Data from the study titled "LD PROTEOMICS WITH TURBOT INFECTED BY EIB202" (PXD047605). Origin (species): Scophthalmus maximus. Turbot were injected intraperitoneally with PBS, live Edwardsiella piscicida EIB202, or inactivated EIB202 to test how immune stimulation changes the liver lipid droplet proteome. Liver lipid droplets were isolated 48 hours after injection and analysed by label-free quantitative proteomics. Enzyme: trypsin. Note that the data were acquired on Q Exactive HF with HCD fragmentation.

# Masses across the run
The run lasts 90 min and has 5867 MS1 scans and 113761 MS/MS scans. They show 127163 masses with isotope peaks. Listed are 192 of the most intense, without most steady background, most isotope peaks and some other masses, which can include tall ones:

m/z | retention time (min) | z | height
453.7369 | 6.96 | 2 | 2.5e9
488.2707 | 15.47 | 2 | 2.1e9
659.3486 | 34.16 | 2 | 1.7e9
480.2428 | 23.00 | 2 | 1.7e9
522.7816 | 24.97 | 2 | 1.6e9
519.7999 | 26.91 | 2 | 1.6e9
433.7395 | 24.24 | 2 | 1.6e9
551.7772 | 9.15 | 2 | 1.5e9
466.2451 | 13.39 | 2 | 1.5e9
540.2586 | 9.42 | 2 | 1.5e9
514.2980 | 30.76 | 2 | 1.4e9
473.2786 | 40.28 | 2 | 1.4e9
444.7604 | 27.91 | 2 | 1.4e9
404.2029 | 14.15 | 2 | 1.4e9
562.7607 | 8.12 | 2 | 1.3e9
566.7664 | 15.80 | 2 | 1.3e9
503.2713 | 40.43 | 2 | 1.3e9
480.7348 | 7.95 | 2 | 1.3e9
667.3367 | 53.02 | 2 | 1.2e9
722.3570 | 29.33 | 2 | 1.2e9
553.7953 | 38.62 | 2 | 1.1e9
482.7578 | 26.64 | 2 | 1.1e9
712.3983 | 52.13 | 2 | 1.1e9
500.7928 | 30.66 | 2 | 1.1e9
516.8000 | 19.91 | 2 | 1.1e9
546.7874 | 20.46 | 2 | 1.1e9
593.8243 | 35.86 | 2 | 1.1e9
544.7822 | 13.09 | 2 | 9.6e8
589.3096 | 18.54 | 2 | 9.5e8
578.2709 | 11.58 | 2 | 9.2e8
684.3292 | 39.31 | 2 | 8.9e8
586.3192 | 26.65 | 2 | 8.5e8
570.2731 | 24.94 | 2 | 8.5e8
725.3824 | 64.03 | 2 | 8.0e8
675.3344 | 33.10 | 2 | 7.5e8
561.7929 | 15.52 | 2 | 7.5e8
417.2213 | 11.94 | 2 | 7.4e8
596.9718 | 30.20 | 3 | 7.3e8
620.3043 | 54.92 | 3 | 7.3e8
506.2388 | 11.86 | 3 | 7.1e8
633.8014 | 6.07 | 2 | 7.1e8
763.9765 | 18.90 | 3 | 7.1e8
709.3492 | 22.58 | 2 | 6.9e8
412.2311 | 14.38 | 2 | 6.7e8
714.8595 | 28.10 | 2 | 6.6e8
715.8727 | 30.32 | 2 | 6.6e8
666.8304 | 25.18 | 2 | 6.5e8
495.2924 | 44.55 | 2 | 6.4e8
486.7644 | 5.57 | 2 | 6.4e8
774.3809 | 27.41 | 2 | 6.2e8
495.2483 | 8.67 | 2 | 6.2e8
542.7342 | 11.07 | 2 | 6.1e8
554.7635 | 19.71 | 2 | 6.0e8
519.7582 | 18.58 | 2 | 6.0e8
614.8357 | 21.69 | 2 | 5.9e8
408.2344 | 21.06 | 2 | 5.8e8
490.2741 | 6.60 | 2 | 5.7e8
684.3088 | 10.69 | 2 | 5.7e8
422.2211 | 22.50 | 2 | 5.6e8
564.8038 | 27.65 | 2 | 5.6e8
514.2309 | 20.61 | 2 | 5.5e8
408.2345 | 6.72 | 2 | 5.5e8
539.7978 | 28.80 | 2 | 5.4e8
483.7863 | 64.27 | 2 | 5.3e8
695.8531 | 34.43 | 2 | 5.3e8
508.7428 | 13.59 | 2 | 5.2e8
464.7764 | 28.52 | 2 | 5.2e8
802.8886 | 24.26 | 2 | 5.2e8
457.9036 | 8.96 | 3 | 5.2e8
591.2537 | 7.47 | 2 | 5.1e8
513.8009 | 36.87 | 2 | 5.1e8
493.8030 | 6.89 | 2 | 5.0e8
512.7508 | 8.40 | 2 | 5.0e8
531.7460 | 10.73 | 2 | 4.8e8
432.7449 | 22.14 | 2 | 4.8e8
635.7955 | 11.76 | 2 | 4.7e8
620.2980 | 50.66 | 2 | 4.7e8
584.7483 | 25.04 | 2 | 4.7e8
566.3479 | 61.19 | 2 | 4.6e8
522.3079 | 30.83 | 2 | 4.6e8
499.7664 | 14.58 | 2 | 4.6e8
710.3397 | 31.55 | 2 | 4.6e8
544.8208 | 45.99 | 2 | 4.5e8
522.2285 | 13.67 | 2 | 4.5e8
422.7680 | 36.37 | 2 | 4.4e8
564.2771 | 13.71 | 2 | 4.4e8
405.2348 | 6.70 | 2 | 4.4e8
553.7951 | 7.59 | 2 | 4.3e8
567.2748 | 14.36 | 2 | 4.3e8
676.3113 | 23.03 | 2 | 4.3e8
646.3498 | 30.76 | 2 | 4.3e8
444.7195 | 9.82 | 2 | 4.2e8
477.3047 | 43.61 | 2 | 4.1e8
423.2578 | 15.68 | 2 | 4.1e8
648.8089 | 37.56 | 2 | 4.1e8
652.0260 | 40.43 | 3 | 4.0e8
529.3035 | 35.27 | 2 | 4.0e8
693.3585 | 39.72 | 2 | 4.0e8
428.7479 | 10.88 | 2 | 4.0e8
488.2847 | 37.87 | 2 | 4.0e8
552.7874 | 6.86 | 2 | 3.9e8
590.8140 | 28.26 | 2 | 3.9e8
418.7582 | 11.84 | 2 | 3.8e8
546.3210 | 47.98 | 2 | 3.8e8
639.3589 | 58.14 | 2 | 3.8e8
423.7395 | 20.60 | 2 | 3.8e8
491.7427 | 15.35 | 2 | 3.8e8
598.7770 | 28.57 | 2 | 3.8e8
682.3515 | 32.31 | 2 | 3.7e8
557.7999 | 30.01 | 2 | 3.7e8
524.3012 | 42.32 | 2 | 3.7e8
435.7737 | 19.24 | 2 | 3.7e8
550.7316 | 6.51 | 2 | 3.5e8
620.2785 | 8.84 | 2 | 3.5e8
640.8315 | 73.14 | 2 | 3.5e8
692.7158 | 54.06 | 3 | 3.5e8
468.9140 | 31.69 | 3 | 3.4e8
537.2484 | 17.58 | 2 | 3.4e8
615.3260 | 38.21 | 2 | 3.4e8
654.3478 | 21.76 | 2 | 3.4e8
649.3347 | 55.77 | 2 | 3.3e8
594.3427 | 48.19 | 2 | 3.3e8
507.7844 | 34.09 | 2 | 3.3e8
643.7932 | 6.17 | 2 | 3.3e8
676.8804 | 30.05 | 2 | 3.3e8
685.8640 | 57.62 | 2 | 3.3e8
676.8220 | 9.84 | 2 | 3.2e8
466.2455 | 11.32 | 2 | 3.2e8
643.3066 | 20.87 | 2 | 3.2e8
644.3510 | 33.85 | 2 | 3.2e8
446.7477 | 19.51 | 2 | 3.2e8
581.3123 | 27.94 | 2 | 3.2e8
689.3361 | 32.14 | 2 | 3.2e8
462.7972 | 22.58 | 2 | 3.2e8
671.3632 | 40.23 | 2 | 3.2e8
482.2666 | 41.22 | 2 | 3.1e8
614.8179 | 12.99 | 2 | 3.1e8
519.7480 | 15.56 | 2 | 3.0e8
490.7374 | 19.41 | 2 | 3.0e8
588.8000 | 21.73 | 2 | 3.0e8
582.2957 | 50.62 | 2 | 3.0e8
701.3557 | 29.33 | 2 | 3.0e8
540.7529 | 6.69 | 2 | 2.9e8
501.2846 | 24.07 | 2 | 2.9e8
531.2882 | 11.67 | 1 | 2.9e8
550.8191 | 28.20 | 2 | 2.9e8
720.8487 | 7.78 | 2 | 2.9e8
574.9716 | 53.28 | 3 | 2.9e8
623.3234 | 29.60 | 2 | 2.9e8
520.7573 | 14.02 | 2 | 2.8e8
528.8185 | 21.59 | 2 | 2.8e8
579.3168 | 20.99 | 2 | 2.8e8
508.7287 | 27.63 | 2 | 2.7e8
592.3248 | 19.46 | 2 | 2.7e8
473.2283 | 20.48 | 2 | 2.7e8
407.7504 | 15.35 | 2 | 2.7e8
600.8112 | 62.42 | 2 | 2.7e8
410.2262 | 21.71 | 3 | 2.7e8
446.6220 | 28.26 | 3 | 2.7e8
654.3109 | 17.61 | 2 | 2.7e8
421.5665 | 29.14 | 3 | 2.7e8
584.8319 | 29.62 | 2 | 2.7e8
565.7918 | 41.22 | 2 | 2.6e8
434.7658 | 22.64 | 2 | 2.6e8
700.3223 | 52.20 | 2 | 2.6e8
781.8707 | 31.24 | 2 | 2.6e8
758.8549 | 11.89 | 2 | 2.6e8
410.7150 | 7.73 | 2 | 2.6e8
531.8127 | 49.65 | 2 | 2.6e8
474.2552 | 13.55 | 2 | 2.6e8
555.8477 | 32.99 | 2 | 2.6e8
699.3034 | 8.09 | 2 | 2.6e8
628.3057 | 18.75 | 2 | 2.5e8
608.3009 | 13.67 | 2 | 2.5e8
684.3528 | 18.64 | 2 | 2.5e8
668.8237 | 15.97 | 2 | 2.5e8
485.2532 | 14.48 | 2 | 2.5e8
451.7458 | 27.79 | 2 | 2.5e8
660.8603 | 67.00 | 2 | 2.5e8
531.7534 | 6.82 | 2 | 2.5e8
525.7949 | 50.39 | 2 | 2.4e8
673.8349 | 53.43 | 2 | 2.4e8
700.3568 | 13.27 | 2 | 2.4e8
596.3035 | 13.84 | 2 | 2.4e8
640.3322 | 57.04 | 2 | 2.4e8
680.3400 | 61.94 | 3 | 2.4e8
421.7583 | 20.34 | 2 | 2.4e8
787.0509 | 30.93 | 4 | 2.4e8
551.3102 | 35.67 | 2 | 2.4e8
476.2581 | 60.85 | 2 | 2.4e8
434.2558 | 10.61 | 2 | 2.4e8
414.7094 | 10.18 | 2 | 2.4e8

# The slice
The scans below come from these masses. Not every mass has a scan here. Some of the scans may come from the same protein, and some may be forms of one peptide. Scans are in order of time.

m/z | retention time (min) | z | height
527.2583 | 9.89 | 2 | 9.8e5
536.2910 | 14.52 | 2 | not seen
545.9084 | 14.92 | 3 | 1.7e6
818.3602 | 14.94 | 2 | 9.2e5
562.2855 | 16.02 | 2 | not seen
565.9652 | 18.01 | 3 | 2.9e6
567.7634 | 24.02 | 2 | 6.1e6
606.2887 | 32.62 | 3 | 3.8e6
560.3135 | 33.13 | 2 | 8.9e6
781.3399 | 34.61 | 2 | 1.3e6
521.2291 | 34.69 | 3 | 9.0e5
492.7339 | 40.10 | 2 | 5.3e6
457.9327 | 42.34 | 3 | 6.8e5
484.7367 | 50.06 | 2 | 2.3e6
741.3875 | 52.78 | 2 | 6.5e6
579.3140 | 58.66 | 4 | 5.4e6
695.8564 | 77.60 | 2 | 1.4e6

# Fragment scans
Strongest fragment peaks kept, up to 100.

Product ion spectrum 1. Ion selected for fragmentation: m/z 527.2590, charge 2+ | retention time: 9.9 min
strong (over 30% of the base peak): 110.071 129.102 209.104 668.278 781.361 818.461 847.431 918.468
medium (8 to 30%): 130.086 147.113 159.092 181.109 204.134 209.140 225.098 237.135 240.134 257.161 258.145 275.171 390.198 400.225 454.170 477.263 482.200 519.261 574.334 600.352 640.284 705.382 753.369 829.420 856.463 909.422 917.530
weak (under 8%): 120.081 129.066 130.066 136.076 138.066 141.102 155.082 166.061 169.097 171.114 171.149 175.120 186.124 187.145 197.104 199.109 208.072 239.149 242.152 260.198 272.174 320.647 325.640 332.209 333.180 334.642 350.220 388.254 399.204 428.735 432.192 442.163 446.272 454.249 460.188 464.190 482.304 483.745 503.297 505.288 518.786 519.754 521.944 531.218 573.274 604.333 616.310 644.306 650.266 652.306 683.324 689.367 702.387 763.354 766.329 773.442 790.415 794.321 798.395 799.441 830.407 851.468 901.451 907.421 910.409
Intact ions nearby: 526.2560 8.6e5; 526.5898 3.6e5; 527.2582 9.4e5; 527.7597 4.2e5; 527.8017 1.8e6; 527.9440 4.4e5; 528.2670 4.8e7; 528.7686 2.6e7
Peptide call: SHNDPGWIK, probability 0.65 / SHNDPGWLK, probability 0.25
Protein: Alpha-mannosidase (SMAX5B_010002, A0A2U9BZ27)
Peak assignments for the leading candidate: 110.071 -> imm(H), 129.102 -> y1-18, 130.086 -> y1-17, 147.113 -> y1, 159.092 -> imm(W), 197.104 -> a2, 225.098 -> b2, 260.198 -> y2, 446.272 -> y3, 454.170 -> b4, 454.249 -> PGWI internal, 464.190 -> HNDP internal, 483.745 -> y8^2, 503.297 -> y4, 600.352 -> y5, 766.329 -> a7, 794.321 -> b7, 829.420 -> y7

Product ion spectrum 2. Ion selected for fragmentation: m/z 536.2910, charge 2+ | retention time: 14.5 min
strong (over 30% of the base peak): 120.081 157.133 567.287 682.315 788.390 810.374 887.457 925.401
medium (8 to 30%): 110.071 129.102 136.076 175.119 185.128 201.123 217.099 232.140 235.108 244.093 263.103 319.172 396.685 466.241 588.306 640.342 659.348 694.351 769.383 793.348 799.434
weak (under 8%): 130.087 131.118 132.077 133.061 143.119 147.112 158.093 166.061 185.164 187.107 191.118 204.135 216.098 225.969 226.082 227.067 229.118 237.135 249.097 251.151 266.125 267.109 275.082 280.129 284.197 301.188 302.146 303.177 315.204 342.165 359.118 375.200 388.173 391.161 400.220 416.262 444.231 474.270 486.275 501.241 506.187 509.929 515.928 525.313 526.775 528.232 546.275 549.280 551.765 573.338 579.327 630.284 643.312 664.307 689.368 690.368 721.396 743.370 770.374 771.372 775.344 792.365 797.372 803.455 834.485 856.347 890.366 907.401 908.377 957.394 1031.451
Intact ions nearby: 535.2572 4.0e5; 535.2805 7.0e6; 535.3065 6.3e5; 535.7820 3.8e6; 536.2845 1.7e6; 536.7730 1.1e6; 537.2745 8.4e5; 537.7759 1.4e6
Peptide call: AIVEANVAER, probability 0.99
Protein: Alpha-mannosidase (SMAX5B_010002, A0A2U9BZ27)
Peak assignments: 157.133 -> a2, 158.093 -> y1-17, 175.119 -> y1, 185.128 -> b2, 284.197 -> b3, 375.200 -> y3, 444.231 -> y8^2, 474.270 -> y4, 588.306 -> y5, 659.348 -> y6, 770.374 -> y7-18, 771.372 -> y7-17, 788.390 -> y7, 887.457 -> y8
Further peaks fit a co-eluting peptide: FDQDTFSGR/2 at m/z 536.74, with 232.140 -> y2, 263.103 -> b2, 319.172 -> y3, 391.161 -> b3, 466.241 -> y4, 506.187 -> b4, 567.287 -> y5, 682.315 -> y6, 810.374 -> y7, 925.401 -> y8

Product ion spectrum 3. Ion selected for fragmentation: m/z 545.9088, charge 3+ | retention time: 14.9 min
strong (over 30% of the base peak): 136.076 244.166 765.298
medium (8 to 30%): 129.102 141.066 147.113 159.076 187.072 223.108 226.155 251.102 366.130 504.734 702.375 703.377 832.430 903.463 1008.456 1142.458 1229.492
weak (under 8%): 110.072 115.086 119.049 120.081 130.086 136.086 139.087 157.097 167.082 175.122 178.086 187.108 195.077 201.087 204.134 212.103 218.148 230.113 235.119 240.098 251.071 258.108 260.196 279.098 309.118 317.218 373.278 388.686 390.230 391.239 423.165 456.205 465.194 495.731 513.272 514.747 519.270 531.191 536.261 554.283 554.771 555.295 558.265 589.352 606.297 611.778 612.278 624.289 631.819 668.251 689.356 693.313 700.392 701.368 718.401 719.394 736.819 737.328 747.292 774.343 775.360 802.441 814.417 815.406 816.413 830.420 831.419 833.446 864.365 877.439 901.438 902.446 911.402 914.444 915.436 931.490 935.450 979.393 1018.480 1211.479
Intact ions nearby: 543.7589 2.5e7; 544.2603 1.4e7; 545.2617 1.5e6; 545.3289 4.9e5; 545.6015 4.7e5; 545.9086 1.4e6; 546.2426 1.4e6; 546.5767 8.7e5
Peptide call: YSYDVPHTC[+57.0215]GPDPK, probability 0.99
Protein: Alpha-mannosidase (SMAX5B_010002, A0A2U9BZ27)
Peak assignments: 110.072 -> imm(H), 129.102 -> y1-18, 130.086 -> y1-17, 136.076 -> imm(Y), 147.113 -> y1, 223.108 -> a2, 226.155 -> y2-18, 235.119 -> PH internal, 244.166 -> y2, 251.102 -> b2, 279.098 -> YD internal, 366.130 -> SYD internal, 456.205 -> y8^2, 495.731 -> y9-18^2, 504.734 -> y9^2, 513.272 -> y5, 611.778 -> y11^2, 693.313 -> y12^2, 736.819 -> y13^2, 774.343 -> y7, 911.402 -> y8, 1008.456 -> y9

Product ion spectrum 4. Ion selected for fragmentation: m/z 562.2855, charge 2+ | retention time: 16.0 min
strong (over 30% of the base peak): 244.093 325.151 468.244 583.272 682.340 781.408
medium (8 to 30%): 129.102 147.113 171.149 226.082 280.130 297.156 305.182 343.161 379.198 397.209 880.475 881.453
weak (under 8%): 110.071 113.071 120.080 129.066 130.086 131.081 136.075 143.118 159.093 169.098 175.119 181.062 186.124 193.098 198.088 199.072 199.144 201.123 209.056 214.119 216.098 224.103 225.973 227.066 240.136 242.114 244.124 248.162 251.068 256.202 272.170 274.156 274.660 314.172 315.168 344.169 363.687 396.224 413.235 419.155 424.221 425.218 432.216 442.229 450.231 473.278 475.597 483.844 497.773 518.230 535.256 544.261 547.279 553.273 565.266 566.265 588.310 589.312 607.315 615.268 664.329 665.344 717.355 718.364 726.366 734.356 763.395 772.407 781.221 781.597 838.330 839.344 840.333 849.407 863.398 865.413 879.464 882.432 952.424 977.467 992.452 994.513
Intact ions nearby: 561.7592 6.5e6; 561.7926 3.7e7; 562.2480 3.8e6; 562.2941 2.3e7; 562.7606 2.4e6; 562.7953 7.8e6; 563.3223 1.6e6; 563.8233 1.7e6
Peptide call: ENVVVDYGTK, probability 0.99
Protein: Alpha-mannosidase (SMAX5B_010002, A0A2U9BZ27)
Peak assignments: 129.102 -> y1-18, 130.086 -> y1-17, 136.075 -> imm(Y), 147.113 -> y1, 171.149 -> VV-28 internal, 186.124 -> NV-28 internal, 199.144 -> VV internal, 214.119 -> NV internal, 216.098 -> a2, 226.082 -> b2-18, 227.066 -> b2-17, 244.093 -> b2, 248.162 -> y2, 305.182 -> y3, 314.172 -> VVD internal, 315.168 -> a3, 325.151 -> b3-18, 343.161 -> b3, 424.221 -> b4-18, 442.229 -> b4, 450.231 -> y4-18, 468.244 -> y4, 565.266 -> y5-18, 583.272 -> y5, 664.329 -> y6-18, 682.340 -> y6, 763.395 -> y7-18, 781.408 -> y7, 880.475 -> y8, 994.513 -> y9

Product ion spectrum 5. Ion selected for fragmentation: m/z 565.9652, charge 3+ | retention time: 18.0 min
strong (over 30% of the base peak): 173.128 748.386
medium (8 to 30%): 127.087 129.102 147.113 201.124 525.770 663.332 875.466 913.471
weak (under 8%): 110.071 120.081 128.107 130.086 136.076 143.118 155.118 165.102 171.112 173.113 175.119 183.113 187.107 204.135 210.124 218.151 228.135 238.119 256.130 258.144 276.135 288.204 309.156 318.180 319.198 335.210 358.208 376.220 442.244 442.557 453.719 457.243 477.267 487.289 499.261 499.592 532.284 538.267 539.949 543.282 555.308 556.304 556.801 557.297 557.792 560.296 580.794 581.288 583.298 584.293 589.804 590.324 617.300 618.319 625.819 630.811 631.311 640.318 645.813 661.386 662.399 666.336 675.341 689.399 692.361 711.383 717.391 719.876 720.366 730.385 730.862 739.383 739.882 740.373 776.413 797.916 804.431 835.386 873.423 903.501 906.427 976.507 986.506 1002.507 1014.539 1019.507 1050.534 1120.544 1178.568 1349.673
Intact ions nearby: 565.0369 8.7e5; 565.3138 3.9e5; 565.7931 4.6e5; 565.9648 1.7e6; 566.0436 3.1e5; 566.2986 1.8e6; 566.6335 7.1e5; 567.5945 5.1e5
Peptide call: TVGLFQHHDAITGTAK, probability 0.99
Protein: Alpha-mannosidase (SMAX5B_010002, A0A2U9BZ27)
Peak assignments: 110.071 -> imm(H), 120.081 -> imm(F), 129.102 -> y1-18, 130.086 -> y1-17, 143.118 -> GL-28 internal, 147.113 -> y1, 171.112 -> GL internal, 173.128 -> a2, 183.113 -> b2-18, 201.124 -> b2, 218.151 -> y2, 258.144 -> b3, 276.135 -> FQ internal, 318.180 -> GLF internal, 319.198 -> y3, 358.208 -> y4-18, 376.220 -> y4, 457.243 -> y9^2, 477.267 -> y5, 499.261 -> y14^3, 499.592 -> y14^3 13C, 525.770 -> y10^2, 532.284 -> y15^3, 560.296 -> precursor-17^3, 580.794 -> y11-18^2, 581.288 -> y11-17^2, 589.804 -> y11^2, 661.386 -> y7, 663.332 -> y12^2, 719.876 -> y13^2, 730.862 -> b14-18^2, 739.383 -> y14-18^2, 739.882 -> b14^2, 748.386 -> y14^2, 776.413 -> y8, 797.916 -> y15^2, 913.471 -> y9, 1050.534 -> y10

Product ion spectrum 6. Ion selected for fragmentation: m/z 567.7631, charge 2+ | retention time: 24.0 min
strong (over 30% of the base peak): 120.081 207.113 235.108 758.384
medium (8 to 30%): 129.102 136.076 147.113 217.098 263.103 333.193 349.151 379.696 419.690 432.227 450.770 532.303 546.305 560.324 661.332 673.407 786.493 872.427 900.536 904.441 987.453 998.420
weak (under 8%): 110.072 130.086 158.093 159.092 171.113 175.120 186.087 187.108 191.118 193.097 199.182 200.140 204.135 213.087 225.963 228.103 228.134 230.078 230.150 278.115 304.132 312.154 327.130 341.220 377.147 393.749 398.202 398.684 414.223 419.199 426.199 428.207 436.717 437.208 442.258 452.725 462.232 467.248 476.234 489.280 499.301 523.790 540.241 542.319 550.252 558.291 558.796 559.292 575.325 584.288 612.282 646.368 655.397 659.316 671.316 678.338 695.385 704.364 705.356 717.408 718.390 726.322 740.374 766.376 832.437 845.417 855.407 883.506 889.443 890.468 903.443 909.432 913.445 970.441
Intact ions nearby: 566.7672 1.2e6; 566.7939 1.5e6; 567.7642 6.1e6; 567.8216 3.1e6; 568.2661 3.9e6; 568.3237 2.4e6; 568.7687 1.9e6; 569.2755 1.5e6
Peptide call: FDNPDGGVWK, probability 0.99
Protein: Alpha-mannosidase (SMAX5B_010002, A0A2U9BZ27)
Peak assignments: 120.081 -> imm(F), 129.102 -> y1-18, 130.086 -> y1-17, 147.113 -> y1, 159.092 -> imm(W), 213.087 -> PD internal, 230.078 -> DN internal, 235.108 -> a2, 263.103 -> b2, 327.130 -> DNP internal, 333.193 -> y2, 349.151 -> a3, 377.147 -> b3, 379.696 -> y7^2, 426.199 -> PDGGV internal, 428.207 -> y8-17^2, 436.717 -> y8^2, 489.280 -> y4, 546.305 -> y5, 612.282 -> PDGGVW internal, 661.332 -> y6, 740.374 -> y7-18, 758.384 -> y7, 855.407 -> y8-17, 872.427 -> y8, 987.453 -> y9
Further peaks fit a co-eluting peptide: AYNLLKPMGK/2 at m/z 567.82, with 204.135 -> y2, 432.227 -> y4, 462.232 -> b4, 560.324 -> y5, 673.407 -> y6, 786.493 -> y7, 900.536 -> y8

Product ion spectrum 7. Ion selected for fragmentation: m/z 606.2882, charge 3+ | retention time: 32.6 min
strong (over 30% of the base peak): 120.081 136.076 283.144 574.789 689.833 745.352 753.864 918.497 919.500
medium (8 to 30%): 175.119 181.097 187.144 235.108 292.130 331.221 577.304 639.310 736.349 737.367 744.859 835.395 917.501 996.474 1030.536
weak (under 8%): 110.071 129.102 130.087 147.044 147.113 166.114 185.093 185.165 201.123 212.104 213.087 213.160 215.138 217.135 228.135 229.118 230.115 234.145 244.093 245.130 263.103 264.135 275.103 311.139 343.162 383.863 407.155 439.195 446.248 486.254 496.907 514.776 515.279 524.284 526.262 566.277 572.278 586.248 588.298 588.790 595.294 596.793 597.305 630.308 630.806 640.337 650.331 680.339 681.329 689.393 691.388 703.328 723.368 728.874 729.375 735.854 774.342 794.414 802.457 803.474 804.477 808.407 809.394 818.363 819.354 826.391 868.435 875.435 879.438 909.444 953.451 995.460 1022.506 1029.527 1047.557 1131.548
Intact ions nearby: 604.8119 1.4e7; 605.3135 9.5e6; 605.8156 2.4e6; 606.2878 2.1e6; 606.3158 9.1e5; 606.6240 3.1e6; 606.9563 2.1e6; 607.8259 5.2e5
Peptide call: FYQTEPFLETDDRR, probability 0.99
Protein: Alpha-mannosidase (SMAX5B_010002, A0A2U9BZ27)
Peak assignments: 120.081 -> imm(F), 136.076 -> imm(Y), 166.114 -> y2^2, 175.119 -> y1, 212.104 -> QT-18 internal, 217.135 -> PF-28 internal, 230.115 -> QT internal, 245.130 -> PF internal, 264.135 -> YQ-28 internal, 283.144 -> a2, 292.130 -> YQ internal, 311.139 -> b2, 331.221 -> y2, 439.195 -> b3, 446.248 -> y3, 526.262 -> y8^2, 566.277 -> y9-17^2, 574.789 -> y9^2, 630.308 -> y10-18^2, 630.806 -> y10-18^2 13C, 639.310 -> y10^2, 689.833 -> y11^2, 703.328 -> PFLETD internal, 744.859 -> y12-18^2, 745.352 -> y12-17^2, 753.864 -> y12^2, 774.342 -> y6-17, 826.391 -> y13-18^2, 835.395 -> y13^2, 1131.548 -> y9-17

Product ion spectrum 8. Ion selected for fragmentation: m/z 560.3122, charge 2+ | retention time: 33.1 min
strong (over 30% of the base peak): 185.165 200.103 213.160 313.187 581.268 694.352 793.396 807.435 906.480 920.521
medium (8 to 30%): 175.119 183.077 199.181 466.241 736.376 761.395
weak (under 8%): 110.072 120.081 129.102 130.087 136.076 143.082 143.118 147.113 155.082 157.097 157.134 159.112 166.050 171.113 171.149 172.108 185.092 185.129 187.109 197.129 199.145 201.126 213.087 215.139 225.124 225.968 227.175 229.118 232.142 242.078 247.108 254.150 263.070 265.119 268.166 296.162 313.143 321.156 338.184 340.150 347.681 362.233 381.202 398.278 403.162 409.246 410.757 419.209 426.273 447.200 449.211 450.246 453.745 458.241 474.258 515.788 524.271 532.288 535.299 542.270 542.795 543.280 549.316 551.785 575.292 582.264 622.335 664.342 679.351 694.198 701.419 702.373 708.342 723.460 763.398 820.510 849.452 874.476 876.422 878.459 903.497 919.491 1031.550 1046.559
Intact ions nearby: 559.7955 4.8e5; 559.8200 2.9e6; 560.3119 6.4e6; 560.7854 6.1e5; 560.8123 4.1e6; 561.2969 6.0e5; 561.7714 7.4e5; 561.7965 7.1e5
Peptide call: AQLLLDQYR, probability 0.99
Protein: Alpha-mannosidase (SMAX5B_010002, A0A2U9BZ27)
Peak assignments: 136.076 -> imm(Y), 172.108 -> a2, 175.119 -> y1, 183.077 -> b2-17, 199.181 -> LL-28 internal, 200.103 -> b2, 201.126 -> LD-28 internal, 227.175 -> LL internal, 229.118 -> LD internal, 296.162 -> b3-17, 313.187 -> b3, 321.156 -> y2-17, 338.184 -> y2, 347.681 -> y5^2, 398.278 -> a4, 409.246 -> b4-17, 426.273 -> b4, 449.211 -> y3-17, 466.241 -> y3, 515.788 -> y8-18^2, 581.268 -> y4, 694.352 -> y5, 807.435 -> y6, 903.497 -> y7-17, 920.521 -> y7, 1031.550 -> y8-17

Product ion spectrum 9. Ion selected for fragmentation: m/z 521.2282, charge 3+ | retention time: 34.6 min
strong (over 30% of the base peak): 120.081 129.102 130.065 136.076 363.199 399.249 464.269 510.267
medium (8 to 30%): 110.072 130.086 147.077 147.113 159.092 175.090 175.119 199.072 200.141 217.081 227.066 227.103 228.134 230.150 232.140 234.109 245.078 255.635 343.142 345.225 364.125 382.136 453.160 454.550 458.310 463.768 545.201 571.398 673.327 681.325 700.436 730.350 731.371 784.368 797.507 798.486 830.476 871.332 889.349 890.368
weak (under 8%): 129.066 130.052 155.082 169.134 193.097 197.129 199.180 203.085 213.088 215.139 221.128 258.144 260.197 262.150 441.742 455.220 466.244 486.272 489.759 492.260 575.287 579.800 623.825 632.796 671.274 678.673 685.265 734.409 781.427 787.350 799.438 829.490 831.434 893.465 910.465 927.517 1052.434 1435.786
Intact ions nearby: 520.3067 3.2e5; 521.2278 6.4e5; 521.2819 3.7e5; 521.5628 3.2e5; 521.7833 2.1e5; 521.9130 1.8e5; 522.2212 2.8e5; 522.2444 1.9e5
Peptide call: EDHYWTGYFTSR, probability 0.99
Protein: Alpha-mannosidase (SMAX5B_010002, A0A2U9BZ27)
Peak assignments: 110.072 -> imm(H), 120.081 -> imm(F), 136.076 -> imm(Y), 159.092 -> imm(W), 175.119 -> y1, 217.081 -> a2, 227.066 -> b2-18, 245.078 -> b2, 255.635 -> y4^2, 262.150 -> y2, 363.199 -> y3, 364.125 -> b3-18, 382.136 -> b3, 492.260 -> y4-18, 510.267 -> y4, 545.201 -> b4, 673.327 -> y5, 730.350 -> y6, 871.332 -> b7-18, 889.349 -> b7

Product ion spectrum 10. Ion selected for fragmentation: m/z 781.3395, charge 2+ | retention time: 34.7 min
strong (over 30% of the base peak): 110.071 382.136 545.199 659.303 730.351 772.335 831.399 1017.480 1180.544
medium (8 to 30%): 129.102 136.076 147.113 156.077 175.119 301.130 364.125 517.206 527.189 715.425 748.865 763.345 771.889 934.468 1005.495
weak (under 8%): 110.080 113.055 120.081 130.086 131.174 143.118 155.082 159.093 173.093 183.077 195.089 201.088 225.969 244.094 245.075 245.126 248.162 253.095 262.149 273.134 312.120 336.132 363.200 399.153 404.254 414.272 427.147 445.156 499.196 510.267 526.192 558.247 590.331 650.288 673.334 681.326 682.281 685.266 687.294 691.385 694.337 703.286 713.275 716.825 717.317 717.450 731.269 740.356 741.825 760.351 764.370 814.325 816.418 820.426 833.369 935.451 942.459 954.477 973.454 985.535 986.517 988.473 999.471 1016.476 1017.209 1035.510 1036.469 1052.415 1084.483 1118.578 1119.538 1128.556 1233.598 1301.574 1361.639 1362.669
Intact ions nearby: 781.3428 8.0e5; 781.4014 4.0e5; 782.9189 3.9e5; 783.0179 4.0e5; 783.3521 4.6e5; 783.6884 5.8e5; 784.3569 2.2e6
The same neutral mass as scan 9, in a different charge state and at about the same time. Recurring here: that scan's b3, b4, y1, y2, y3, y4, y5 and y6.
Peptide call: EDHYWTGYFTSR, probability 0.99
Protein: Alpha-mannosidase (SMAX5B_010002, A0A2U9BZ27)
Peak assignments: 110.071 -> imm(H), 120.081 -> imm(F), 136.076 -> imm(Y), 159.093 -> imm(W), 175.119 -> y1, 245.075 -> b2, 245.126 -> y2-17, 253.095 -> DH internal, 262.149 -> y2, 273.134 -> HY-28 internal, 301.130 -> HY internal, 363.200 -> y3, 364.125 -> b3-18, 382.136 -> b3, 510.267 -> y4, 517.206 -> a4, 527.189 -> b4-18, 545.199 -> b4, 659.303 -> y10^2, 673.334 -> y5, 713.275 -> b5-18, 716.825 -> y11^2, 730.351 -> y6, 772.335 -> precursor-18^2, 831.399 -> y7, 999.471 -> y8-18, 1017.480 -> y8, 1052.415 -> b8, 1180.544 -> y9

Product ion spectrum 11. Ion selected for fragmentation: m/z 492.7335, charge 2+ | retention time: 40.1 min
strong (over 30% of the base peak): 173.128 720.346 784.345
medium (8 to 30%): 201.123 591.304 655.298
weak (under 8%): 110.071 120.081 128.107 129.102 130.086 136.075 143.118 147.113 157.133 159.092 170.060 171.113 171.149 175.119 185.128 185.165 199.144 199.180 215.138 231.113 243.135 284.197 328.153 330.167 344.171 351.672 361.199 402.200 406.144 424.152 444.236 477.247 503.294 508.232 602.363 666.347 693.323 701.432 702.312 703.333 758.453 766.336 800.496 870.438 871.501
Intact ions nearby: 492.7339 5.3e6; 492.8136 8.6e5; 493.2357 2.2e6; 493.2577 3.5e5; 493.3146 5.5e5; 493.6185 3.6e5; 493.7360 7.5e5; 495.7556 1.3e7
Peptide call: SLEFM[+15.9949]WR, probability 0.99
Protein: Alpha-mannosidase (SMAX5B_010002, A0A2U9BZ27)
Peak assignments: 120.081 -> imm(F), 159.092 -> imm(W), 173.128 -> a2, 175.119 -> y1, 201.123 -> b2, 215.138 -> LE-28 internal, 243.135 -> LE internal, 328.153 -> y4^2, 330.167 -> b3, 344.171 -> y2-17, 361.199 -> y2, 406.144 -> EFM[+15.9949]-18 internal, 424.152 -> EFM[+15.9949] internal, 444.236 -> y3-64, 508.232 -> y3, 591.304 -> y4-64, 655.298 -> y4, 720.346 -> y5-64, 766.336 -> y5-18, 784.345 -> y5

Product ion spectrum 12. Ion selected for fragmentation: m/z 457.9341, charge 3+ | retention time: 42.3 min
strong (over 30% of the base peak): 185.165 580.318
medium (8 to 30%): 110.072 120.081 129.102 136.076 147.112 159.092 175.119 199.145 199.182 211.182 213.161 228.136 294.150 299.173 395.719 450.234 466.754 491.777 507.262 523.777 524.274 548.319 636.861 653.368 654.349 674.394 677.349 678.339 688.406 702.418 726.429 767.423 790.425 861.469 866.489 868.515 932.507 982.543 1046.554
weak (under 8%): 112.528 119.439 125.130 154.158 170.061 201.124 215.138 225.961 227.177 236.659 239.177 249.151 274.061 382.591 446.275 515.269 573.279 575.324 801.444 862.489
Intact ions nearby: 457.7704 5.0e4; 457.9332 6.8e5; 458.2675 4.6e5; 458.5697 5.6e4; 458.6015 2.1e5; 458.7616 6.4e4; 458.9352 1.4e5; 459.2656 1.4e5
Peptide call: VIINAAHFLVM[+15.9949]K, probability 0.99
Protein: Alpha-mannosidase (SMAX5B_010002, A0A2U9BZ27)
Peak assignments: 110.072 -> imm(H), 120.081 -> imm(F), 129.102 -> y1-18, 147.112 -> y1, 185.165 -> a2, 199.182 -> II-28 internal, 213.161 -> b2, 227.177 -> II internal, 228.136 -> IN internal, 294.150 -> y2, 299.173 -> INA internal, 395.719 -> y6^2, 466.754 -> y8^2, 491.777 -> y9-64^2, 507.262 -> FLVM[+15.9949] internal, 515.269 -> y9-17^2, 523.777 -> y9^2, 524.274 -> y9^2 13C, 548.319 -> y10-64^2, 580.318 -> y10^2, 636.861 -> y11^2, 653.368 -> y5, 726.429 -> y6-64, 790.425 -> y6, 861.469 -> y7, 866.489 -> b8, 932.507 -> y8, 982.543 -> y9-64, 1046.554 -> y9

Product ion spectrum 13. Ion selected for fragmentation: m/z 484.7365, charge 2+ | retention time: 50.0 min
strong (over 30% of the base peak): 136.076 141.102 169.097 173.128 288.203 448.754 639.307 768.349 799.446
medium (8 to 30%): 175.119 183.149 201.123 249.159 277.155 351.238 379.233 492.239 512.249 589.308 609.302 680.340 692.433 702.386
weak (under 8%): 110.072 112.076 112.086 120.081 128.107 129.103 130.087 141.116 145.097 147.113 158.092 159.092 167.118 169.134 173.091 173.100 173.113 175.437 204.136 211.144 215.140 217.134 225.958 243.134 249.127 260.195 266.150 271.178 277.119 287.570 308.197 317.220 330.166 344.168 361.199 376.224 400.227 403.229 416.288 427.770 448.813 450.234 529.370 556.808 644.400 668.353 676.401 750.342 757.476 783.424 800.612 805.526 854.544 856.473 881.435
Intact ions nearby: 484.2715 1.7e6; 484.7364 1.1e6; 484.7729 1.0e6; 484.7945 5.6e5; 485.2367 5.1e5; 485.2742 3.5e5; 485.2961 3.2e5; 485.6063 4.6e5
Compared with scan 11, the neutral mass is about 15.99 Da lighter. The peaks in common include scan 11's b2, b3, y1 and y2. Shifted by that mass: scan 11's y3 to 492.239, y4 to 639.307, y5 to 768.349.
Peptide call: SLEFMWR, probability 0.99
Protein: Alpha-mannosidase (SMAX5B_010002, A0A2U9BZ27)
Peak assignments: 112.086 -> imm(R-17), 120.081 -> imm(F), 158.092 -> y1-17, 159.092 -> imm(W), 173.128 -> a2, 175.119 -> y1, 201.123 -> b2, 330.166 -> b3, 344.168 -> y2-17, 361.199 -> y2, 492.239 -> y3, 639.307 -> y4, 750.342 -> y5-18, 768.349 -> y5, 881.435 -> y6
Further peaks fit a co-eluting peptide: YLYIVLGK/2 at m/z 484.79, with 147.113 -> y1, 204.136 -> y2, 277.155 -> b2, 317.220 -> y3, 416.288 -> y4, 529.370 -> y5, 692.433 -> y6

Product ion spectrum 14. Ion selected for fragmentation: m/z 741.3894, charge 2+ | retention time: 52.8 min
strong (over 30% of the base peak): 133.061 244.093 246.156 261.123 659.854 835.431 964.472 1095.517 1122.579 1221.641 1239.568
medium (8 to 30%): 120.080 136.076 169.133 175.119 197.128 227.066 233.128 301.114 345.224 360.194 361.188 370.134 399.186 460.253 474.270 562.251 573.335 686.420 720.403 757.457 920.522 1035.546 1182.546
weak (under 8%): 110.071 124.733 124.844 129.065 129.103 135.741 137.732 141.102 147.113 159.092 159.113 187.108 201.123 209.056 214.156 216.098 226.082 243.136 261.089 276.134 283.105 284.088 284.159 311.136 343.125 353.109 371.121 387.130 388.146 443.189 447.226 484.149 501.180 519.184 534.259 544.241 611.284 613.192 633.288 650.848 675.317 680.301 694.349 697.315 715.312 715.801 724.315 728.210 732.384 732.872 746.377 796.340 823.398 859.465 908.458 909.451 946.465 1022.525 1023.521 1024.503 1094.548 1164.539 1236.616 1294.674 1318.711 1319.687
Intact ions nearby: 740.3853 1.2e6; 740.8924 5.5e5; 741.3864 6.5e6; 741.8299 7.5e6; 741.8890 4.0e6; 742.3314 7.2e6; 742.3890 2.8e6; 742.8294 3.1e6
Peptide call: YPVSDYALLVDAR, probability 0.99
Protein: Alpha-mannosidase (SMAX5B_010002, A0A2U9BZ27)
Peak assignments: 136.076 -> imm(Y), 159.113 -> VS-28 internal, 169.133 -> PV-28 internal, 175.119 -> y1, 187.108 -> VS internal, 197.128 -> PV internal, 233.128 -> a2, 246.156 -> y2, 261.123 -> b2, 284.159 -> PVS internal, 360.194 -> b3, 361.188 -> y3, 399.186 -> PVSD internal, 447.226 -> b4, 460.253 -> y4, 534.259 -> a5, 544.241 -> b5-18, 562.251 -> b5, 573.335 -> y5, 633.288 -> PVSDYA internal, 650.848 -> y12-18^2, 659.854 -> y12^2, 686.420 -> y6, 732.384 -> precursor-18^2, 732.872 -> precursor-17^2, 757.457 -> y7, 920.522 -> y8, 1022.525 -> b9, 1035.546 -> y9, 1122.579 -> y10, 1221.641 -> y11, 1236.616 -> b11, 1318.711 -> y12
Further peaks fit a co-eluting peptide: DQGSMEDFVEGLR/2 at m/z 741.83, with 244.093 -> b2, 301.114 -> b3, 345.224 -> y3, 388.146 -> b4, 474.270 -> y4, 519.184 -> b5, 720.403 -> y6, 835.431 -> y7, 964.472 -> y8, 1095.517 -> y9, 1182.546 -> y10, 1239.568 -> y11

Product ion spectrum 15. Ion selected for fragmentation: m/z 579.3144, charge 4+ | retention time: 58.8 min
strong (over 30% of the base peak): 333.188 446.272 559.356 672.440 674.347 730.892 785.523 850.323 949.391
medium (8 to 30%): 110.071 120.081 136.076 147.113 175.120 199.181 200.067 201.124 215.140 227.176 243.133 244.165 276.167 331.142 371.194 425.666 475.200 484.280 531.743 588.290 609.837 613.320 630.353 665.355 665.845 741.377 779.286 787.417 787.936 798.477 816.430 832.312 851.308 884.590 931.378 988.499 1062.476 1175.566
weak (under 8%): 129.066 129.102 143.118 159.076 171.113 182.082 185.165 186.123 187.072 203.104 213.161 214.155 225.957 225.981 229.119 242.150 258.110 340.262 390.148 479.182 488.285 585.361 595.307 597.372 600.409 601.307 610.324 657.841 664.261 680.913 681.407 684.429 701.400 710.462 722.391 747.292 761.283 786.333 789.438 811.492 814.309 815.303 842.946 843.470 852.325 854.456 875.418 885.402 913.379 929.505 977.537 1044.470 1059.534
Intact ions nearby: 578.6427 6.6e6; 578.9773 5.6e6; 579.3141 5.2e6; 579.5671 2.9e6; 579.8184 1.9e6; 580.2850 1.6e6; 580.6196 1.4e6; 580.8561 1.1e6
Peptide call: IEQLEQLLEENHQIISHIK, probability 0.99
Protein: Alpha-mannosidase (SMAX5B_010002, A0A2U9BZ27)
Peak assignments: 110.071 -> imm(H), 129.102 -> y1-18, 147.113 -> y1, 215.140 -> a2, 243.133 -> b2, 371.194 -> b3, 484.280 -> b4, 488.285 -> y8^2, 595.307 -> b5-18, 597.372 -> y5, 609.837 -> y10^2, 613.320 -> b5, 665.355 -> y11-18^2, 665.845 -> y11-17^2, 674.347 -> y11^2, 710.462 -> y6, 722.391 -> y12-17^2, 730.892 -> y12^2, 741.377 -> b6, 842.946 -> y14-17^2, 854.456 -> b7
Further peaks fit a co-eluting peptide: TTM[+15.9949]EGQDAVIIILGTR/3 at m/z 578.64, with 175.120 -> y1, 203.104 -> b2, 276.167 -> y2, 333.188 -> y3, 446.272 -> y4, 479.182 -> b4, 559.356 -> y5, 664.261 -> b6, 672.440 -> y6, 779.286 -> b7, 785.523 -> y7, 850.323 -> b8, 884.590 -> y8, 949.391 -> b9, 1062.476 -> b10, 1175.566 -> b11

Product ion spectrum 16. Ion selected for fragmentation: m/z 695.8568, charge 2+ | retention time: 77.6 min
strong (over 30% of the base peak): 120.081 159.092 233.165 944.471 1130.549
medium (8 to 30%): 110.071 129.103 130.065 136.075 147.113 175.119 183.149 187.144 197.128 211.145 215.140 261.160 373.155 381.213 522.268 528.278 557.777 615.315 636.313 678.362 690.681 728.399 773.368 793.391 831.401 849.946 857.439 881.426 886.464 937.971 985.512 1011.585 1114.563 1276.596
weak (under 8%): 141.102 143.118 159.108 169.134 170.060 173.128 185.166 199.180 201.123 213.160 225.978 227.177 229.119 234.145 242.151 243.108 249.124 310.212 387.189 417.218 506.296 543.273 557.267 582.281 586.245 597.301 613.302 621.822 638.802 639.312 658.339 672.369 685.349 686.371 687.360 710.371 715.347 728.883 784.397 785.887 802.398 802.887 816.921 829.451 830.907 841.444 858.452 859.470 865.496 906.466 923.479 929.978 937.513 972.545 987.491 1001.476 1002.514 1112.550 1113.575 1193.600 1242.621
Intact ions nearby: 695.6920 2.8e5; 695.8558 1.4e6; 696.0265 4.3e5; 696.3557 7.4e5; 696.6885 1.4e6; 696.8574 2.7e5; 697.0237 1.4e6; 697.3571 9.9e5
Peptide call: FIWSEISFFSK, probability 0.99
Protein: Alpha-mannosidase (SMAX5B_010002, A0A2U9BZ27)
Peak assignments: 120.081 -> imm(F), 129.103 -> y1-18, 147.113 -> y1, 159.092 -> imm(W), 173.128 -> IS-28 internal, 201.123 -> IS internal, 233.165 -> a2, 234.145 -> y2, 261.160 -> b2, 381.213 -> y3, 528.278 -> y4, 557.267 -> y9-17^2, 597.301 -> y5-18, 615.315 -> y5, 728.399 -> y6, 857.439 -> y7, 944.471 -> y8, 1112.550 -> y9-18, 1130.549 -> y9
Further peaks fit a co-eluting peptide: QNFLETIQEVLHNPSYR/3 at m/z 696.69, with 175.119 -> y1, 243.108 -> b2, 522.268 -> y4, 636.313 -> y5, 773.368 -> y6, 1114.563 -> y9, 1242.621 -> y10

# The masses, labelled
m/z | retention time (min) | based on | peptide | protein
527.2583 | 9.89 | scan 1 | SHNDPGWIK (I or L uncertain) | Alpha-mannosidase (A0A2U9BZ27)
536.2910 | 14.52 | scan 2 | AIVEANVAER | Alpha-mannosidase (A0A2U9BZ27)
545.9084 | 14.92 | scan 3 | YSYDVPHTC[+57.0215]GPDPK | Alpha-mannosidase (A0A2U9BZ27)
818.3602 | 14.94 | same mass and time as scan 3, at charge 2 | YSYDVPHTC[+57.0215]GPDPK | Alpha-mannosidase (A0A2U9BZ27)
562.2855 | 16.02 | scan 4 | ENVVVDYGTK | Alpha-mannosidase (A0A2U9BZ27)
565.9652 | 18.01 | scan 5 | TVGLFQHHDAITGTAK | Alpha-mannosidase (A0A2U9BZ27)
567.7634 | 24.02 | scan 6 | FDNPDGGVWK | Alpha-mannosidase (A0A2U9BZ27)
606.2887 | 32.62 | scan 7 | FYQTEPFLETDDRR | Alpha-mannosidase (A0A2U9BZ27)
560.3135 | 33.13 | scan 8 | AQLLLDQYR | Alpha-mannosidase (A0A2U9BZ27)
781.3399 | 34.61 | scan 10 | EDHYWTGYFTSR | Alpha-mannosidase (A0A2U9BZ27)
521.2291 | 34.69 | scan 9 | EDHYWTGYFTSR | Alpha-mannosidase (A0A2U9BZ27)
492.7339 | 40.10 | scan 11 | SLEFM[+15.9949]WR | Alpha-mannosidase (A0A2U9BZ27)
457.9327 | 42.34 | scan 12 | VIINAAHFLVM[+15.9949]K | Alpha-mannosidase (A0A2U9BZ27)
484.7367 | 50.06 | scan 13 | SLEFMWR | Alpha-mannosidase (A0A2U9BZ27)
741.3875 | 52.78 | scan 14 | YPVSDYALLVDAR | Alpha-mannosidase (A0A2U9BZ27)
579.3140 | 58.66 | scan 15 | IEQLEQLLEENHQIISHIK | Alpha-mannosidase (A0A2U9BZ27)
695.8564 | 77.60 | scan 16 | FIWSEISFFSK | Alpha-mannosidase (A0A2U9BZ27)

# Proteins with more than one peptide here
- Scans 1, 2, 3, 4, 5, 6, 7, 8, 9, 10, 11, 12, 13, 14, 15 and 16: 14 peptides of Alpha-mannosidase (SMAX5B_010002, A0A2U9BZ27). These scans cover residues 54-72, 140-149, 174-182, 211-221, 327-333, 352-365, 390-408, 500-511, 548-560, 562-587, 598-609 and 616-629 of its 1152 residues.